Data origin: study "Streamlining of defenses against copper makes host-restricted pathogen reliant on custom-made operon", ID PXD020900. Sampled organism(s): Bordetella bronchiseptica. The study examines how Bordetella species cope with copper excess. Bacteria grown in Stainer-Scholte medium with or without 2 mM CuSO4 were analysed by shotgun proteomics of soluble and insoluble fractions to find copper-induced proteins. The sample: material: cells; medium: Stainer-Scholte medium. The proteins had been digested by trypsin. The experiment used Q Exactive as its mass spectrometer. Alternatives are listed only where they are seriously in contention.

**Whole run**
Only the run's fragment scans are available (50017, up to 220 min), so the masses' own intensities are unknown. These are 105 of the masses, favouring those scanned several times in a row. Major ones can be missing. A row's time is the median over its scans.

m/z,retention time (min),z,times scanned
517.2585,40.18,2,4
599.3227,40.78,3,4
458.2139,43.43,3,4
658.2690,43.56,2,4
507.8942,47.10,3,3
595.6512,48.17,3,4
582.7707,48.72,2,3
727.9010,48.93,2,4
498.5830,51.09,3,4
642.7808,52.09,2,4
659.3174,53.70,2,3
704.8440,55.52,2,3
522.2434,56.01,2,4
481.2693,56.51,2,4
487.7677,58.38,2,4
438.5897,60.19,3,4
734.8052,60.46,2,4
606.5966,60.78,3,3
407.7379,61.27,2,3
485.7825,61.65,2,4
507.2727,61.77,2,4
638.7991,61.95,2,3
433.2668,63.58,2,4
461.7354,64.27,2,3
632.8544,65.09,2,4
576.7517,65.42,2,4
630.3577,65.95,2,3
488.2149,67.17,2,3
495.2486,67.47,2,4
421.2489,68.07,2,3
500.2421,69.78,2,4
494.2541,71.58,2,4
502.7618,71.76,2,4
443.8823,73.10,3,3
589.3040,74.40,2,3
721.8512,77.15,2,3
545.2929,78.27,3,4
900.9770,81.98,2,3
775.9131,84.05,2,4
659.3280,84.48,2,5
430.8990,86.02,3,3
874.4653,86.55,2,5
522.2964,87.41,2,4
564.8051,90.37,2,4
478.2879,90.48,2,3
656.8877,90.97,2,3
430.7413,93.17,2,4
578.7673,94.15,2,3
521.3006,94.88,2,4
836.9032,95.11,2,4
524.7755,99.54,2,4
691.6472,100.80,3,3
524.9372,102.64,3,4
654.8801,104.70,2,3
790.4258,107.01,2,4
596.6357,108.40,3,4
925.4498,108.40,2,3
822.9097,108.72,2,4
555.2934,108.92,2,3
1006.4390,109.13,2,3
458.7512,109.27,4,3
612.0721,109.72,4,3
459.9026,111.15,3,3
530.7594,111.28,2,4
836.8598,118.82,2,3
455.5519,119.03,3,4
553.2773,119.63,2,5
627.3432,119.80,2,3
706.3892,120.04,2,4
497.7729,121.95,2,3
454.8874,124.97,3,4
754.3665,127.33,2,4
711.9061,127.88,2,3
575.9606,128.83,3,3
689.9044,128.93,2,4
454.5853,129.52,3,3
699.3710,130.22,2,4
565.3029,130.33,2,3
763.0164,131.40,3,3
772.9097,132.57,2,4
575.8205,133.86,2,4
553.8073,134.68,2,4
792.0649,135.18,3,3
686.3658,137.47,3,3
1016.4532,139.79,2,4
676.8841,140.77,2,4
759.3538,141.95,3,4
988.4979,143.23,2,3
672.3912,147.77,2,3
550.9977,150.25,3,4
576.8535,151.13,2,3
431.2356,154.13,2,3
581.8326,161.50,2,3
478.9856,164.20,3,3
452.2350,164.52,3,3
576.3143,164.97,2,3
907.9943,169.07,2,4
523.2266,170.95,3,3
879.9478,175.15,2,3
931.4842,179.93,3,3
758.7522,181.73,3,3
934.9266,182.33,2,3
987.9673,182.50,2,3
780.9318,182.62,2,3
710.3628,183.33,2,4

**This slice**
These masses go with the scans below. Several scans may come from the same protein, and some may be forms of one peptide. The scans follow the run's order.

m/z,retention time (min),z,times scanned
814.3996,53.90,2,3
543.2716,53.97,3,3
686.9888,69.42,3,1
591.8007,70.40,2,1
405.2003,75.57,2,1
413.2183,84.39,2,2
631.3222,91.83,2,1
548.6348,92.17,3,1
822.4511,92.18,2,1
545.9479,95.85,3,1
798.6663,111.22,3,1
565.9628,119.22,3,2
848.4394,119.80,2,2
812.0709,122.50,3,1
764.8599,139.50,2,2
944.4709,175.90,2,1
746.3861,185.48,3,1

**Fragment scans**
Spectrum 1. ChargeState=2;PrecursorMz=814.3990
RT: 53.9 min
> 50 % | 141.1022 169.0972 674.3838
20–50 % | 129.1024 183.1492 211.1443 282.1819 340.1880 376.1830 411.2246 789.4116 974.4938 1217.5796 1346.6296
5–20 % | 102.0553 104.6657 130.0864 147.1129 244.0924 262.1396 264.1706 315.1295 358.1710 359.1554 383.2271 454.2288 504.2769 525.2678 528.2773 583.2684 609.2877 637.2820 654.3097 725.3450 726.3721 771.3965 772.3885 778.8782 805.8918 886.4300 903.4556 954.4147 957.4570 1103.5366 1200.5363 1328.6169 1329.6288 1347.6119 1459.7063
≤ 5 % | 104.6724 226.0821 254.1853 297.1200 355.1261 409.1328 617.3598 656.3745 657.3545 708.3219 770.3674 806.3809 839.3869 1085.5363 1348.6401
Suggested sequence: APIENEANN[+0.9840]GLKNDK [0.99]
From: Peptidyl-prolyl cis-trans isomerase (L490_1506, A0ABR4RAL3)
Fragment assignments:
147.1129	y(1)+
262.1396	y(2)+
376.1830	y(3)+
504.2769	y(4)+
617.3598	y(5)+
674.3838	y(6)+
789.4116	y(7)+
903.4556	y(8)+
974.4938	y(9)+
1103.5366	y(10)+
1217.5796	y(11)+
609.2877	y(11)++
1346.6296	y(12)+
1459.7063	y(13)+
778.8782	y(14)++
169.0972	b(2)+
282.1819	b(3)+
411.2246	b(4)+
525.2678	b(5)+
654.3097	b(6)+
725.3450	b(7)+
839.3869	b(8)+
954.4147	b(9)+
129.1024	y(1)-H2O+
130.0864	y(1)-NH3+
358.1710	y(3)-H2O+
359.1554	y(3)-NH3+
656.3745	y(6)-H2O+
657.3545	y(6)-NH3+
771.3965	y(7)-H2O+
772.3885	y(7)-NH3+
886.4300	y(8)-NH3+
957.4570	y(9)-NH3+
1085.5363	y(10)-H2O+
1200.5363	y(11)-NH3+
1328.6169	y(12)-H2O+
770.3674	y(14)-NH3++
264.1706	b(3)-H2O+
637.2820	b(6)-NH3+
708.3219	b(7)-NH3+
1348.6401	b(13)-H2O+
141.1022	a(2)+
254.1853	a(3)+
383.2271	a(4)+
805.8918	precursor-NH3++
183.1492	PI-CO internal
211.1443	PI internal
226.0821	EN-H2O internal
244.0924	EN internal
297.1200	NEA-H2O internal
315.1295	NEA internal
340.1880	PIE internal
454.2288	PIEN internal
583.2684	PIENE internal
102.0553	E immonium
1329.6288	y(12)-H2O+ isotope

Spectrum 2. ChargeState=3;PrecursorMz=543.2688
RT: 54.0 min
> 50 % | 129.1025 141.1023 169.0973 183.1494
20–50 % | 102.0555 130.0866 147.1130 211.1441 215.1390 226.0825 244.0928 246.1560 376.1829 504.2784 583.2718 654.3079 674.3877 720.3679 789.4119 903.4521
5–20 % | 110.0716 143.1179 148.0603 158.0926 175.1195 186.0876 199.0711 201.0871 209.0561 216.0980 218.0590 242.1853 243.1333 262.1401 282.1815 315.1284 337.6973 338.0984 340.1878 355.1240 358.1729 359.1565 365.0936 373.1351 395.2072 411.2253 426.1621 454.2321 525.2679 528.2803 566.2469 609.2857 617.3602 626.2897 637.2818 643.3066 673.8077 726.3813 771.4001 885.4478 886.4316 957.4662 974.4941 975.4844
Same neutral mass as scan 1, in a different charge state and at about the same time. The peaks in common include scan 1's y(3)+, y(4)+, y(5)+, y(6)+, y(7)+, y(8)+, y(9)+ and y(11)++.
Suggested sequence: APIENEANN[+0.9840]GLKNDK [0.99]
From: Peptidyl-prolyl cis-trans isomerase (L490_1506, A0ABR4RAL3)
Fragment assignments:
147.1130	y(1)+
262.1401	y(2)+
376.1829	y(3)+
504.2784	y(4)+
617.3602	y(5)+
674.3877	y(6)+
337.6973	y(6)++
789.4119	y(7)+
395.2072	y(7)++
903.4521	y(8)+
974.4941	y(9)+
609.2857	y(11)++
673.8077	y(12)++
169.0973	b(2)+
282.1815	b(3)+
411.2253	b(4)+
525.2679	b(5)+
654.3079	b(6)+
129.1025	y(1)-H2O+
130.0866	y(1)-NH3+
358.1729	y(3)-H2O+
359.1565	y(3)-NH3+
771.4001	y(7)-H2O+
885.4478	y(8)-H2O+
886.4316	y(8)-NH3+
957.4662	y(9)-NH3+
637.2818	b(6)-NH3+
141.1023	a(2)+
158.0926	AN-CO internal
183.1494	PI-CO internal
186.0876	AN internal
201.0871	EA internal
211.1441	PI internal
215.1390	IE-CO internal
216.0980	EN-CO internal
226.0825	EN-H2O internal
242.1853	LK internal
243.1333	IE internal
244.0928	EN internal
315.1284	NEA internal
340.1878	PIE internal
355.1240	ENE-H2O internal
373.1351	ENE internal
454.2321	PIEN internal
583.2718	PIENE internal
102.0555	E immonium

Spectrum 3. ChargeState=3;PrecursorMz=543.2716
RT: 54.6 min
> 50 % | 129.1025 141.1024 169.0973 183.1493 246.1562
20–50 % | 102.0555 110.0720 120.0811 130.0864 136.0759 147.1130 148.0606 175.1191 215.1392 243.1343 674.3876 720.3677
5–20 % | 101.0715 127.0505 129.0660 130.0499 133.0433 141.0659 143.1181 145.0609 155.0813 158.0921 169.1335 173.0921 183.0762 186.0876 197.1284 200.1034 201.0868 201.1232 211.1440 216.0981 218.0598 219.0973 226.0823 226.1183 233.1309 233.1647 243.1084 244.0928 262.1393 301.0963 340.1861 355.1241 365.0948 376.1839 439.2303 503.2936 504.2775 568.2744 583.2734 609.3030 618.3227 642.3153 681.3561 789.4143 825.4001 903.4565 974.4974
Same precursor as scan 2. Shared peaks include that scan's y(1)+, y(2)+, y(3)+, y(4)+, y(6)+, y(7)+, y(8)+ and y(9)+.
Suggested sequence: APIENEANN[+0.9840]GLKNDK [0.98]
From: Peptidyl-prolyl cis-trans isomerase (L490_1506, A0ABR4RAL3)
Fragment assignments:
147.1130	y(1)+
262.1393	y(2)+
376.1839	y(3)+
504.2775	y(4)+
674.3876	y(6)+
789.4143	y(7)+
903.4565	y(8)+
974.4974	y(9)+
609.3030	y(11)++
169.0973	b(2)+
129.1025	y(1)-H2O+
130.0864	y(1)-NH3+
141.1024	a(2)+
340.1861	PIE internal
583.2734	PIENE internal
102.0555	E immonium

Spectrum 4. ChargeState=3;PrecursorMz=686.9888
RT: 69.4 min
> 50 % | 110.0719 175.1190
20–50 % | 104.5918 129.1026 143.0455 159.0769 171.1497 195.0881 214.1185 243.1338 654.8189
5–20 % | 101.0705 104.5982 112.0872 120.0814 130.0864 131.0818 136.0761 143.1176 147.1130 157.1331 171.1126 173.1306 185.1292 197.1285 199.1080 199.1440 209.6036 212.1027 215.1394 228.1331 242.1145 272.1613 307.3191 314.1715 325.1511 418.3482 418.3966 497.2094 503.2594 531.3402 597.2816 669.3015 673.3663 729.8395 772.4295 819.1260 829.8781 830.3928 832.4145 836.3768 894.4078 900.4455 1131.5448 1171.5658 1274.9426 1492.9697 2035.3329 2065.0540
Suggested sequence: SALEAEGC[+57.0215]EVHETDTVRR [0.90]
From: KDP operon transcriptional regulatory protein KdpE (kdpE, A0ABR4RKM3)
Fragment assignments:
175.1190	y(1)+
531.3402	y(4)+
729.8395	y(12)++
829.8781	y(14)++
894.4078	y(15)++
159.0769	b(2)+
272.1613	b(3)+
131.0818	a(2)+
314.1715	ALE internal
110.0719	H immonium
112.0872	R-NH3 immonium

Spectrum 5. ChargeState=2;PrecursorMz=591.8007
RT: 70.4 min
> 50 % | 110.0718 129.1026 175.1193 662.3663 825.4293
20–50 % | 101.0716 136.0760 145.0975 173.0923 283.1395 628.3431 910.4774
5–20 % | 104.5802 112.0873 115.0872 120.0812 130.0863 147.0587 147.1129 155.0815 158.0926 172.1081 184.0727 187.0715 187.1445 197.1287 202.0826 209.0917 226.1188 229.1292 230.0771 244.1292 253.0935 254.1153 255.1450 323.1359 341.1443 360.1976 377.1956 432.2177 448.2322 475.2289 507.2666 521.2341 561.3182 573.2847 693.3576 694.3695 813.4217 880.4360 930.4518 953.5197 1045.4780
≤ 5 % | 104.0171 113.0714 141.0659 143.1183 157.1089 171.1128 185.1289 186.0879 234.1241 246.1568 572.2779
Suggested sequence: NDKYTLAMAR [0.99]
From: Peptidyl-prolyl cis-trans isomerase (L490_1506, A0ABR4RAL3)
Fragment assignments:
175.1193	y(1)+
246.1568	y(2)+
377.1956	y(3)+
448.2322	y(4)+
561.3182	y(5)+
662.3663	y(6)+
825.4293	y(7)+
953.5197	y(8)+
230.0771	b(2)+
521.2341	b(4)+
157.1089	y(1)-H2O+
158.0926	y(1)-NH3+
229.1292	y(2)-NH3+
341.1443	b(3)-NH3+
202.0826	a(2)+
112.0873	R-NH3 immonium
136.0760	Y immonium

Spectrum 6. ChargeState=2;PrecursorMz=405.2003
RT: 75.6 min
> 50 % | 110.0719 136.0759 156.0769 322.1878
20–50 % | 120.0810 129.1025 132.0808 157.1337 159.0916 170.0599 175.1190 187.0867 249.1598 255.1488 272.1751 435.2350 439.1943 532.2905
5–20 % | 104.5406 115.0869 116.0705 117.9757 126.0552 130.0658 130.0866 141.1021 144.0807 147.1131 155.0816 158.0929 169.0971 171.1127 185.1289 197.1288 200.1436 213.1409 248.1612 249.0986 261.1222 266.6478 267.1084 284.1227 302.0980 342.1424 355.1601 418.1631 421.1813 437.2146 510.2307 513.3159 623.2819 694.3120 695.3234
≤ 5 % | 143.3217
Suggested sequence: WIAPGEH [0.98]
From: Cytokinin riboside 5'-monophosphate phosphoribohydrolase (L490_5104, A0ABR4RGP3)
Fragment assignments:
156.0769	y(1)+
342.1424	y(3)+
439.1943	y(4)+
510.2307	y(5)+
267.1084	y(2)-H2O+
421.1813	y(4)-H2O+
272.1751	a(2)+
284.1227	PGE internal
355.1601	APGE internal
110.0719	H immonium
159.0916	W immonium

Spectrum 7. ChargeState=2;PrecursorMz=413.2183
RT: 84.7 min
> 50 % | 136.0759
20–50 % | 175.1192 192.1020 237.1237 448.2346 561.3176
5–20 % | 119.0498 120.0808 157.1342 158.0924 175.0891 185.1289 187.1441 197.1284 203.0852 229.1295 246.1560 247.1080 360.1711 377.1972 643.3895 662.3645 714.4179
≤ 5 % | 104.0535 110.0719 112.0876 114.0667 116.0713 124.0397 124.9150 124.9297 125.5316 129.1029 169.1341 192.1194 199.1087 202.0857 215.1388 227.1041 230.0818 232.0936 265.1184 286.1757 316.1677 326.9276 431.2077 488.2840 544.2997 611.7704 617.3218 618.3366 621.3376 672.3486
Compared with scan 5, this peptide measures about 357.16 Da lighter. The peaks in common include scan 5's y(1)+, y(2)+, y(3)+, y(4)+, y(5)+ and y(6)+.
Suggested sequence: YTLAMAR [0.99]
From: Peptidyl-prolyl cis-trans isomerase (L490_1506, A0ABR4RAL3)
Fragment assignments:
175.1192	y(1)+
246.1560	y(2)+
377.1972	y(3)+
448.2346	y(4)+
561.3176	y(5)+
662.3645	y(6)+
265.1184	b(2)+
158.0924	y(1)-NH3+
229.1295	y(2)-NH3+
360.1711	y(3)-NH3+
431.2077	y(4)-NH3+
247.1080	b(2)-H2O+
237.1237	a(2)+
157.1342	LA-CO internal
175.0891	AM-CO internal
185.1289	LA internal
187.1441	TL-CO internal
197.1284	TL-H2O internal
203.0852	AM internal
215.1388	TL internal
286.1757	TLA internal
316.1677	LAM internal
104.0535	M immonium
112.0876	R-NH3 immonium
136.0759	Y immonium

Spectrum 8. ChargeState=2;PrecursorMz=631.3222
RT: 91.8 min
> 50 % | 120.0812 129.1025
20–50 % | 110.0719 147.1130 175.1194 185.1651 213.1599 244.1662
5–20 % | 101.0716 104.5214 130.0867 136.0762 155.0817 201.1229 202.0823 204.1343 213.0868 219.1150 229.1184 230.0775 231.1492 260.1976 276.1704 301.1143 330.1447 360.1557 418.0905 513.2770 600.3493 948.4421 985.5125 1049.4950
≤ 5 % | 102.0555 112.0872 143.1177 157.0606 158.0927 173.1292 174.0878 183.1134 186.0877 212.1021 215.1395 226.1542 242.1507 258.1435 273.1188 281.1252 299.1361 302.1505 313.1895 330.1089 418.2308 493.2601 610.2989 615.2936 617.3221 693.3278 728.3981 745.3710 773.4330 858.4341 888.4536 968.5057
Suggested sequence: no confident match

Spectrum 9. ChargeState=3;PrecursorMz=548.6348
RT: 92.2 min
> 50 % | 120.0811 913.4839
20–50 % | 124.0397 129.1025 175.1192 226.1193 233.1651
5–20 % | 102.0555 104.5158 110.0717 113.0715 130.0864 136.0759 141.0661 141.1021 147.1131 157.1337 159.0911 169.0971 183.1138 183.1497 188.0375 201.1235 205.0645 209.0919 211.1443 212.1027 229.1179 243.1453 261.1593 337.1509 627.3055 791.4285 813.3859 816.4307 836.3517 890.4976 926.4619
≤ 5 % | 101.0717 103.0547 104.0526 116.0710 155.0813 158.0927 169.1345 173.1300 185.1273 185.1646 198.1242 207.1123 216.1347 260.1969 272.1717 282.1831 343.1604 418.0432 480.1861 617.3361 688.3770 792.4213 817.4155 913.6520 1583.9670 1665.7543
Suggested sequence: FIVENKPGAAGNIGTR [0.90]
From: Tripartite tricarboxylate transporter family receptor (L490_3642, A0ABR4RKM6)
Fragment assignments:
175.1192	y(1)+
617.3361	y(6)+
688.3770	y(7)+
816.4307	y(9)+
913.4839	y(10)+
261.1593	b(2)+
158.0927	y(1)-NH3+
233.1651	a(2)+
226.1193	PGA internal
343.1604	VEN internal
102.0555	E immonium
120.0811	F immonium

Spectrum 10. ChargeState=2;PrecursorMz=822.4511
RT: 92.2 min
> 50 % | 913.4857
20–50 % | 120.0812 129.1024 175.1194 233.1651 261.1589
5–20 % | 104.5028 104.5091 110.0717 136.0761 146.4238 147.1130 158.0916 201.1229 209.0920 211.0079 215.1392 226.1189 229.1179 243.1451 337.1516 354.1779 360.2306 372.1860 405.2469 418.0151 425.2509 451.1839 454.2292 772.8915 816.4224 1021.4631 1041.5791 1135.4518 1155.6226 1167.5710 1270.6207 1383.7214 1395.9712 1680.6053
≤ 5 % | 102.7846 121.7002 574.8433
The same neutral mass as scan 9, at another charge and at about the same time. Shared peaks include that scan's b(2)+, y(1)+, y(9)+ and y(10)+.
Suggested sequence: FIVENKPGAAGNIGTR [0.90]
From: Tripartite tricarboxylate transporter family receptor (L490_3642, A0ABR4RKM6)
Fragment assignments:
175.1194	y(1)+
816.4224	y(9)+
913.4857	y(10)+
1041.5791	y(11)+
1155.6226	y(12)+
1383.7214	y(14)+
261.1589	b(2)+
360.2306	b(3)+
158.0916	y(1)-NH3+
243.1451	b(2)-H2O+
233.1651	a(2)+
201.1229	VE-CO internal
226.1189	PGA internal
229.1179	VE internal
354.1779	PGAAG internal
372.1860	ENK internal
120.0812	F immonium

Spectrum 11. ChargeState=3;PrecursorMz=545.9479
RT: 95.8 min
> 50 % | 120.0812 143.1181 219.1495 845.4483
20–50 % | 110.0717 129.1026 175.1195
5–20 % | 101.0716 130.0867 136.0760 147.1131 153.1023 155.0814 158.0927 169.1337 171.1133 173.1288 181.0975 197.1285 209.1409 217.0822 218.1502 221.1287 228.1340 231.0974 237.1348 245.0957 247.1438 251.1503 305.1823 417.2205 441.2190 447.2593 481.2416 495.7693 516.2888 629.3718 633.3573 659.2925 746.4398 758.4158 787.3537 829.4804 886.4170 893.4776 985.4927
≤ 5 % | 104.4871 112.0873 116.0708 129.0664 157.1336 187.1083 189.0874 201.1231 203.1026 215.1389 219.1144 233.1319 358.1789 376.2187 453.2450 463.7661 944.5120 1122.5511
Suggested sequence: GLTELHVVQSMHER [0.99]
From: Cytokinin riboside 5'-monophosphate phosphoribohydrolase (L490_5104, A0ABR4RGP3)
Fragment assignments:
175.1195	y(1)+
441.2190	y(3)+
659.2925	y(5)+
787.3537	y(6)+
886.4170	y(7)+
985.4927	y(8)+
1122.5511	y(9)+
171.1133	b(2)+
158.0927	y(1)-NH3+
153.1023	b(2)-H2O+
143.1181	a(2)+
481.2416	TELH internal
101.0716	Q immonium
110.0717	H immonium
112.0873	R-NH3 immonium

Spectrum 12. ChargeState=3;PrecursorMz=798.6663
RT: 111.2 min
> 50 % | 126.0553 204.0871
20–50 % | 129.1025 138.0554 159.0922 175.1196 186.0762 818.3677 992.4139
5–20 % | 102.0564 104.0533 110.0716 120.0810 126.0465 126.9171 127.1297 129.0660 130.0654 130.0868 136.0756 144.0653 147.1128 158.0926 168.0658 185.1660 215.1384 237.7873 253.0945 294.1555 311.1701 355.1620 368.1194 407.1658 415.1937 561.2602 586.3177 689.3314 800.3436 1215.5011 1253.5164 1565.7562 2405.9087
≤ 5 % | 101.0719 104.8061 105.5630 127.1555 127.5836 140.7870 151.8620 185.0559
Suggested sequence: no confident match

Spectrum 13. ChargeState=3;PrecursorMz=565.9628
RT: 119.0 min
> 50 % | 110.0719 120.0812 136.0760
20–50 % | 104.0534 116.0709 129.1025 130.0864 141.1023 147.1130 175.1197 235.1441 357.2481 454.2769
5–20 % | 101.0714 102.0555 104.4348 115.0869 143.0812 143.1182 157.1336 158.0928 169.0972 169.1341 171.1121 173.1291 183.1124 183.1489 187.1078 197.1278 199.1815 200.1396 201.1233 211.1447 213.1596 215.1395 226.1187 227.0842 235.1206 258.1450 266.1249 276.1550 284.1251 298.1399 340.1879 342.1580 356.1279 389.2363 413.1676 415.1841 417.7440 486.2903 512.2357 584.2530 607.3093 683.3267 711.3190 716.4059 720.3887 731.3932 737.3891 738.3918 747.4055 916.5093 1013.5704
Suggested sequence: GFHQNVPAEDVIIEK [0.99]
From: Peptidyl-prolyl cis-trans isomerase (L490_1506, A0ABR4RAL3)
Fragment assignments:
147.1130	y(1)+
276.1550	y(2)+
389.2363	y(3)+
716.4059	y(6)+
916.5093	y(8)+
1013.5704	y(9)+
342.1580	b(3)+
584.2530	b(5)+
683.3267	b(6)+
129.1025	y(1)-H2O+
130.0864	y(1)-NH3+
258.1450	y(2)-H2O+
737.3891	y(13)-H2O++
298.1399	PAE internal
413.1676	PAED internal
415.1841	AEDV internal
512.2357	PAEDV internal
101.0714	Q immonium
102.0555	E immonium
110.0719	H immonium
120.0812	F immonium

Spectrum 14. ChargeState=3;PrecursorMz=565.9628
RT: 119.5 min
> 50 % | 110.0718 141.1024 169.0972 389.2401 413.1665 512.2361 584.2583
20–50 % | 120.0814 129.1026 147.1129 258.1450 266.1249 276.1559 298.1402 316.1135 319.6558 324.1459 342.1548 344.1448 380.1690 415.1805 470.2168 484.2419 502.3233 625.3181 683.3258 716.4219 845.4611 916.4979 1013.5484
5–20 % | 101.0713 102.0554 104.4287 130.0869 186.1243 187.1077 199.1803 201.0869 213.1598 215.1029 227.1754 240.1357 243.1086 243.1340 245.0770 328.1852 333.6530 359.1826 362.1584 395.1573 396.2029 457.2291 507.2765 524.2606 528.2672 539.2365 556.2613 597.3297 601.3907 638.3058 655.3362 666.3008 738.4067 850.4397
Same precursor as scan 13. Shared peaks include that scan's b(5)+, b(6)+, y(1)+, y(2)+, y(3)+, y(6)+, y(8)+ and y(9)+.
Suggested sequence: GFHQNVPAEDVIIEK [0.99]
From: Peptidyl-prolyl cis-trans isomerase (L490_1506, A0ABR4RAL3)
Fragment assignments:
147.1129	y(1)+
276.1559	y(2)+
389.2401	y(3)+
502.3233	y(4)+
601.3907	y(5)+
716.4219	y(6)+
845.4611	y(7)+
916.4979	y(8)+
1013.5484	y(9)+
507.2765	y(9)++
342.1548	b(3)+
470.2168	b(4)+
584.2583	b(5)+
683.3258	b(6)+
129.1026	y(1)-H2O+
130.0869	y(1)-NH3+
258.1450	y(2)-H2O+
324.1459	b(3)-H2O+
666.3008	b(6)-NH3+
333.6530	b(6)-NH3++
539.2365	b(10)-H2O++
556.2613	a(5)+
141.1024	PA-CO internal
169.0972	PA internal
187.1077	DV-CO internal
199.1803	II-CO internal
201.0869	AE internal
213.1598	VI internal
215.1029	DV internal
227.1754	II internal
243.1086	QN internal
243.1340	IE internal
245.0770	ED internal
266.1249	HQ internal
298.1402	PAE internal
316.1135	AED internal
328.1852	DVI internal
344.1448	EDV internal
380.1690	HQN internal
413.1665	PAED internal
415.1805	AEDV internal
457.2291	EDVI internal
512.2361	PAEDV internal
625.3181	PAEDVI internal
101.0713	Q immonium
102.0554	E immonium
110.0718	H immonium
120.0814	F immonium

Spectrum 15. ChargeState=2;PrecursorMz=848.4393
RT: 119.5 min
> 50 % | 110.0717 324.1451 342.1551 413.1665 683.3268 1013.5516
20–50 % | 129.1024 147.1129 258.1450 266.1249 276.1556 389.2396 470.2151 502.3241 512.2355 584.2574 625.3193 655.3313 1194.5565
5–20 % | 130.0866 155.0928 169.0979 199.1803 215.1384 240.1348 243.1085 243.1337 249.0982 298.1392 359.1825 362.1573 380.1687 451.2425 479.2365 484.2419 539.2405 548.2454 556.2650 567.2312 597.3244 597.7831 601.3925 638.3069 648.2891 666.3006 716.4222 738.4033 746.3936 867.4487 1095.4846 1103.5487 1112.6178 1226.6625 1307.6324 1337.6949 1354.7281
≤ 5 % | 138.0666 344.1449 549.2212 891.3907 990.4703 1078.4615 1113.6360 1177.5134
The same neutral mass as scan 13, at another charge. The peaks in common include that scan's b(3)+, b(5)+, b(6)+, y(1)+, y(2)+, y(3)+, y(6)+ and y(9)+.
Suggested sequence: GFHQNVPAEDVIIEK [0.99]
From: Peptidyl-prolyl cis-trans isomerase (L490_1506, A0ABR4RAL3)
Fragment assignments:
147.1129	y(1)+
276.1556	y(2)+
389.2396	y(3)+
502.3241	y(4)+
601.3925	y(5)+
716.4222	y(6)+
1013.5516	y(9)+
1112.6178	y(10)+
1226.6625	y(11)+
1354.7281	y(12)+
746.3936	y(13)++
342.1551	b(3)+
470.2151	b(4)+
584.2574	b(5)+
683.3268	b(6)+
1095.4846	b(10)+
548.2454	b(10)++
1194.5565	b(11)+
597.7831	b(11)++
1307.6324	b(12)+
129.1024	y(1)-H2O+
130.0866	y(1)-NH3+
258.1450	y(2)-H2O+
1337.6949	y(12)-NH3+
324.1451	b(3)-H2O+
567.2312	b(5)-NH3+
666.3006	b(6)-NH3+
1078.4615	b(10)-NH3+
539.2405	b(10)-H2O++
556.2650	a(5)+
655.3313	a(6)+
169.0979	PA internal
215.1384	IE-CO internal
243.1085	QN internal
243.1337	IE internal
266.1249	HQ internal
298.1392	PAE internal
344.1449	EDV internal
380.1687	HQN internal
413.1665	PAED internal
479.2365	HQNV internal
512.2355	PAEDV internal
625.3193	PAEDVI internal
110.0717	H immonium

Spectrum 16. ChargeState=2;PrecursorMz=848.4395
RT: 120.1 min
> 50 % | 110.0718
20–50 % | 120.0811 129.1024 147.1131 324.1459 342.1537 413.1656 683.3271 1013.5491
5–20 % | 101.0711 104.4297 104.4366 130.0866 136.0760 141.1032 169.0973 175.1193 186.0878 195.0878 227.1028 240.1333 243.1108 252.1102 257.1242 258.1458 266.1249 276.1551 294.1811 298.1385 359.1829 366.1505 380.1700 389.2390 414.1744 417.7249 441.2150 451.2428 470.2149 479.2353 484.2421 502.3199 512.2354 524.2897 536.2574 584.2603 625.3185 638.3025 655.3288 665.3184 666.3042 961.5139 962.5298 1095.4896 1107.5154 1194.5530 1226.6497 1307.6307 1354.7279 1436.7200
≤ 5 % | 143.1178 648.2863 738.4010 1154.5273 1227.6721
The same precursor as scan 15. Shared peaks include that scan's b(12)+, y(1)+, y(2)+, y(3)+, y(4)+, y(9)+, y(11)+ and y(12)+.
Suggested sequence: GFHQNVPAEDVIIEK [0.99]
From: Peptidyl-prolyl cis-trans isomerase (L490_1506, A0ABR4RAL3)
Fragment assignments:
147.1131	y(1)+
276.1551	y(2)+
389.2390	y(3)+
502.3199	y(4)+
1013.5491	y(9)+
1226.6497	y(11)+
1354.7279	y(12)+
342.1537	b(3)+
470.2149	b(4)+
584.2603	b(5)+
683.3271	b(6)+
1095.4896	b(10)+
1194.5530	b(11)+
1307.6307	b(12)+
129.1024	y(1)-H2O+
130.0866	y(1)-NH3+
258.1458	y(2)-H2O+
324.1459	b(3)-H2O+
665.3184	b(6)-H2O+
666.3042	b(6)-NH3+
655.3288	a(6)+
141.1032	PA-CO internal
169.0973	PA internal
243.1108	QN internal
266.1249	HQ internal
298.1385	PAE internal
380.1700	HQN internal
413.1656	PAED internal
512.2354	PAEDV internal
625.3185	PAEDVI internal
101.0711	Q immonium
110.0718	H immonium
120.0811	F immonium
Likely co-fragmented peptide: HGGNLGQEGSVAFM[+15.9949]FK, charge 2, m/z 847.90; its peaks: b(2)+ 195.0878, b(3)+ 252.1102, y(2)+ 294.1811, b(4)+ 366.1505, y(3)+ 441.2150, b(5)+ 479.2353, b(6)+ 536.2574, b(12)+ 1107.5154

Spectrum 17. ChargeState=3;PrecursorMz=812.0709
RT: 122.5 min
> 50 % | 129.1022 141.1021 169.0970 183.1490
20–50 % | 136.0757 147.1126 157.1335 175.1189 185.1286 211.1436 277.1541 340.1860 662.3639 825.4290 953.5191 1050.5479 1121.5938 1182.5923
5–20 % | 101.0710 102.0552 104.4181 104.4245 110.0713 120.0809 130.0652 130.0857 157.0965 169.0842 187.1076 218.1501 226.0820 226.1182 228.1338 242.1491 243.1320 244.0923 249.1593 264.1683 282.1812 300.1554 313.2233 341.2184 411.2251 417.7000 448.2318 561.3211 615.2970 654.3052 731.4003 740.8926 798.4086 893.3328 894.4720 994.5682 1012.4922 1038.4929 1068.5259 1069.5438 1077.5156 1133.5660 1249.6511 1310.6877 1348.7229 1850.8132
Against scan 3, this peptide measures about 806.40 Da heavier. The peaks in common include that scan's b(2)+. Moved by the same mass, divided by the ion's charge: that scan's y(1)+ to 953.5191 (y(8)+ here), y(3)+ to 1182.5923 (y(10)+ here), y(4)+ to 1310.6877 (y(11)+ here), y(11)++ to 1012.4922 (y(18)++ here).
Suggested sequence: APIENEANN[+0.9840]GLKNDKYTLAMAR [0.98]
From: Peptidyl-prolyl cis-trans isomerase (L490_1506, A0ABR4RAL3)
Fragment assignments:
175.1189	y(1)+
448.2318	y(4)+
561.3211	y(5)+
662.3639	y(6)+
825.4290	y(7)+
953.5191	y(8)+
1182.5923	y(10)+
1310.6877	y(11)+
740.8926	y(13)++
798.4086	y(14)++
1012.4922	y(18)++
1133.5660	y(20)++
169.0970	b(2)+
282.1812	b(3)+
411.2251	b(4)+
654.3052	b(6)+
1050.5479	y(9)-H2O+
1068.5259	y(19)-NH3++
264.1683	b(3)-H2O+
141.1021	a(2)+
157.1335	LA-CO internal
183.1490	PI-CO internal
185.1286	LA internal
211.1436	PI internal
226.0820	EN-H2O internal
243.1320	IE internal
244.0923	EN internal
340.1860	PIE internal
102.0552	E immonium
136.0757	Y immonium

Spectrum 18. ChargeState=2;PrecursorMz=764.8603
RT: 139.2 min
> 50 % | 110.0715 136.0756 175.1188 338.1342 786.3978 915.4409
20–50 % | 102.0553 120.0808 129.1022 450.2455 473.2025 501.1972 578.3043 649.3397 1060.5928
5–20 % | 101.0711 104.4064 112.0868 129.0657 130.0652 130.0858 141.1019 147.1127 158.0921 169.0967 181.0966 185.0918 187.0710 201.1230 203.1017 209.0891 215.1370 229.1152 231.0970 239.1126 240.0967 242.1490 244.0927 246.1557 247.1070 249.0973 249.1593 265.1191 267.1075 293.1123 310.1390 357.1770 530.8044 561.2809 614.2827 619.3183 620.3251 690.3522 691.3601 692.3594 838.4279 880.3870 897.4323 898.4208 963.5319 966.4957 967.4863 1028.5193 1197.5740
Suggested sequence: [-17.0265]-QPEYIEHAQGFAR [0.99]
From: Cytokinin riboside 5'-monophosphate phosphoribohydrolase (L490_5104, A0ABR4RGP3)
Fragment assignments:
175.1188	y(1)+
246.1557	y(2)+
450.2455	y(4)+
578.3043	y(5)+
649.3397	y(6)+
786.3978	y(7)+
915.4409	y(8)+
1028.5193	y(9)+
209.0891	b(2)+
338.1342	b(3)+
501.1972	b(4)+
614.2827	b(5)+
880.3870	b(7)+
158.0921	y(1)-NH3+
561.2809	y(5)-NH3+
897.4323	y(8)-H2O+
898.4208	y(8)-NH3+
181.0966	a(2)+
310.1390	a(3)+
473.2025	a(4)+
239.1126	EH-CO internal
249.0973	EH-H2O internal
265.1191	EY-CO internal
267.1075	EH internal
293.1123	EY internal
101.0711	Q immonium
102.0553	E immonium
110.0715	H immonium
112.0868	R-NH3 immonium
120.0808	F immonium
136.0756	Y immonium

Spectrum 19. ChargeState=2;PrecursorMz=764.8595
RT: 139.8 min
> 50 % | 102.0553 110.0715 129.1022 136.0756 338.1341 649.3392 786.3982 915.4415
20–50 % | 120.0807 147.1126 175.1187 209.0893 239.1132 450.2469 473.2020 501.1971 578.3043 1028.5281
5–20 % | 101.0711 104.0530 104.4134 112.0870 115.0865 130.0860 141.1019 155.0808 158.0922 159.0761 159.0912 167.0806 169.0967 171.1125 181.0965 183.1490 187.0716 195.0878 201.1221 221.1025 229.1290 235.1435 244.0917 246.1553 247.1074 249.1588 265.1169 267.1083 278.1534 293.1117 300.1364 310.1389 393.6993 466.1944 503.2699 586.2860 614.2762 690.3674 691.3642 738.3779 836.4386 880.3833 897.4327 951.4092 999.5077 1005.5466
The same precursor as scan 18. Shared peaks include scan 18's y(1)+, y(2)+, y(4)+, y(5)+, y(6)+, y(7)+, y(8)+ and y(9)+.
Suggested sequence: [-17.0265]-QPEYIEHAQGFAR [0.99]
From: Cytokinin riboside 5'-monophosphate phosphoribohydrolase (L490_5104, A0ABR4RGP3)
Fragment assignments:
175.1187	y(1)+
246.1553	y(2)+
450.2469	y(4)+
578.3043	y(5)+
649.3392	y(6)+
786.3982	y(7)+
393.6993	y(7)++
915.4415	y(8)+
1028.5281	y(9)+
209.0893	b(2)+
338.1341	b(3)+
501.1971	b(4)+
614.2762	b(5)+
880.3833	b(7)+
951.4092	b(8)+
158.0922	y(1)-NH3+
229.1290	y(2)-NH3+
897.4327	y(8)-H2O+
181.0965	a(2)+
310.1389	a(3)+
473.2020	a(4)+
586.2860	a(5)+
239.1132	EH-CO internal
265.1169	EY-CO internal
267.1083	EH internal
293.1117	EY internal
101.0711	Q immonium
102.0553	E immonium
110.0715	H immonium
112.0870	R-NH3 immonium
120.0807	F immonium
136.0756	Y immonium

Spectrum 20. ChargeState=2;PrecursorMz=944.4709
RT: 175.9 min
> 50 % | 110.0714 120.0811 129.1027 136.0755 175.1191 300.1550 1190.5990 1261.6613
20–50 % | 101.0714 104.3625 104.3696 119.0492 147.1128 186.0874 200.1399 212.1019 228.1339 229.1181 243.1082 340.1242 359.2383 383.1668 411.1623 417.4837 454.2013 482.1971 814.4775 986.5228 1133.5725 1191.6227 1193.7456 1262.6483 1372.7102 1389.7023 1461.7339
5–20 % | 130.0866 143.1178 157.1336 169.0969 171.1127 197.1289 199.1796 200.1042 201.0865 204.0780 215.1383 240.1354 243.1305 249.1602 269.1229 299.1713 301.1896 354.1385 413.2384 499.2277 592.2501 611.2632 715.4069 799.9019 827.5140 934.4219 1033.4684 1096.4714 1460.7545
Suggested sequence: GGAGNAAQAGFGDVQIDLAR [0.99]
From: KDP operon transcriptional regulatory protein KdpE (kdpE, A0ABR4RKM3)
Fragment assignments:
175.1191	y(1)+
359.2383	y(3)+
715.4069	y(6)+
814.4775	y(7)+
986.5228	y(9)+
1133.5725	y(10)+
1190.5990	y(11)+
1261.6613	y(12)+
1389.7023	y(13)+
1460.7545	y(14)+
186.0874	b(3)+
243.1082	b(4)+
499.2277	b(7)+
340.1242	b(5)-NH3+
411.1623	b(6)-NH3+
482.1971	b(7)-NH3+
200.1042	AQ internal
200.1399	VQ-CO internal
228.1339	VQ internal
229.1181	ID internal
300.1550	DLA internal
413.2384	IDLA internal
101.0714	Q immonium
120.0811	F immonium

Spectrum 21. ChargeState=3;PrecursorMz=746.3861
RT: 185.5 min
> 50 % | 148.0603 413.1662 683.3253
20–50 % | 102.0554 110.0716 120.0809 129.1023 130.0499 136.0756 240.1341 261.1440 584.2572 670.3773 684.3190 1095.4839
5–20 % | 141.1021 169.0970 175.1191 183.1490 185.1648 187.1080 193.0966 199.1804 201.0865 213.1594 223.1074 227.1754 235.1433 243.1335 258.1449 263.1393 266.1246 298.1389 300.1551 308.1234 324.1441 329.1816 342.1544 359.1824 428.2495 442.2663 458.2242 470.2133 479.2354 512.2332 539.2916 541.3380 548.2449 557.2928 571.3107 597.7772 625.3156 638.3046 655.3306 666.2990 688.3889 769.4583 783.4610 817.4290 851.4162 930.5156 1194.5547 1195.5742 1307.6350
Against scan 13, the neutral mass is about 541.27 Da heavier. The peaks in common include scan 13's b(3)+, b(5)+ and b(6)+. Moved by the same mass: scan 13's y(1)+ to 688.3889 (y(6)+ here), y(2)+ to 817.4290 (y(7)+ here), y(3)+ to 930.5156 (y(8)+ here).
Suggested sequence: GFHQNVPAEDVIIEKAEVLE [0.99]
From: Peptidyl-prolyl cis-trans isomerase (L490_1506, A0ABR4RAL3)
Fragment assignments:
148.0603	y(1)+
261.1440	y(2)+
688.3889	y(6)+
817.4290	y(7)+
930.5156	y(8)+
342.1544	b(3)+
470.2133	b(4)+
584.2572	b(5)+
683.3253	b(6)+
851.4162	b(8)+
1095.4839	b(10)+
548.2449	b(10)++
1194.5547	b(11)+
597.7772	b(11)++
1307.6350	b(12)+
130.0499	y(1)-H2O+
243.1335	y(2)-H2O+
670.3773	y(6)-H2O+
324.1441	b(3)-H2O+
666.2990	b(6)-NH3+
655.3306	a(6)+
141.1021	PA-CO internal
169.0970	PA internal
185.1648	VI-CO internal
199.1804	II-CO internal
201.0865	AE internal
213.1594	VI internal
227.1754	II internal
240.1341	EK-H2O internal
258.1449	EK internal
266.1246	HQ internal
298.1389	PAE internal
300.1551	AEV internal
329.1816	EKA internal
413.1662	PAED internal
428.2495	KAEV internal
442.2663	IEKA internal
458.2242	EKAE internal
479.2354	HQNV internal
512.2332	PAEDV internal
625.3156	PAEDVI internal
102.0554	E immonium
110.0716	H immonium
120.0809	F immonium

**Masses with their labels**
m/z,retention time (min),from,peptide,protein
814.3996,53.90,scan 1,APIENEANN[+0.9840]GLKNDK,Peptidyl-prolyl cis-trans isomerase (A0ABR4RAL3)
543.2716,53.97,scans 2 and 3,APIENEANN[+0.9840]GLKNDK,Peptidyl-prolyl cis-trans isomerase (A0ABR4RAL3)
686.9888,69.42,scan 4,SALEAEGC[+57.0215]EVHETDTVRR,kdpE
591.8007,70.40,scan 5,NDKYTLAMAR,Peptidyl-prolyl cis-trans isomerase (A0ABR4RAL3)
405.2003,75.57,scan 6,WIAPGEH,Cytokinin riboside 5'-monophosphate phosphoribohydrolase (A0ABR4RGP3)
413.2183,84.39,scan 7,YTLAMAR,Peptidyl-prolyl cis-trans isomerase (A0ABR4RAL3)
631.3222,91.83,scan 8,unlabelled,-
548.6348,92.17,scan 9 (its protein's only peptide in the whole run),FIVENKPGAAGNIGTR,Tripartite tricarboxylate transporter family receptor (A0ABR4RKM6) (rests on one peptide)
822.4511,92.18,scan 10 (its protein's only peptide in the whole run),FIVENKPGAAGNIGTR,Tripartite tricarboxylate transporter family receptor (A0ABR4RKM6) (rests on one peptide)
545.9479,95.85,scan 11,GLTELHVVQSMHER,Cytokinin riboside 5'-monophosphate phosphoribohydrolase (A0ABR4RGP3)
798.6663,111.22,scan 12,unlabelled,-
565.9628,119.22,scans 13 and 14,GFHQNVPAEDVIIEK,Peptidyl-prolyl cis-trans isomerase (A0ABR4RAL3)
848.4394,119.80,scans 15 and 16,GFHQNVPAEDVIIEK,Peptidyl-prolyl cis-trans isomerase (A0ABR4RAL3)
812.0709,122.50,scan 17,APIENEANN[+0.9840]GLKNDKYTLAMAR,Peptidyl-prolyl cis-trans isomerase (A0ABR4RAL3)
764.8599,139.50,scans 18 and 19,[-17.0265]-QPEYIEHAQGFAR,Cytokinin riboside 5'-monophosphate phosphoribohydrolase (A0ABR4RGP3)
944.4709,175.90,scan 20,GGAGNAAQAGFGDVQIDLAR,kdpE
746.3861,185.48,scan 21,GFHQNVPAEDVIIEKAEVLE,Peptidyl-prolyl cis-trans isomerase (A0ABR4RAL3)

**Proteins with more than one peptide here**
- Scans 1, 2, 3, 5, 7, 13, 14, 15, 16, 17 and 21: 6 peptides of Peptidyl-prolyl cis-trans isomerase (L490_1506, A0ABR4RAL3). These scans cover residues 115-136 and 194-213 of its 213 residues.
- Scans 4 and 20: 2 peptides of KDP operon transcriptional regulatory protein KdpE (kdpE, A0ABR4RKM3). These scans cover residues 23-40 and 126-145 of its 231 residues.
- Scans 6, 11, 18 and 19: 3 peptides of Cytokinin riboside 5'-monophosphate phosphoribohydrolase (L490_5104, A0ABR4RGP3). These scans cover residues 17-29, 79-92 and 189-195 of its 195 residues.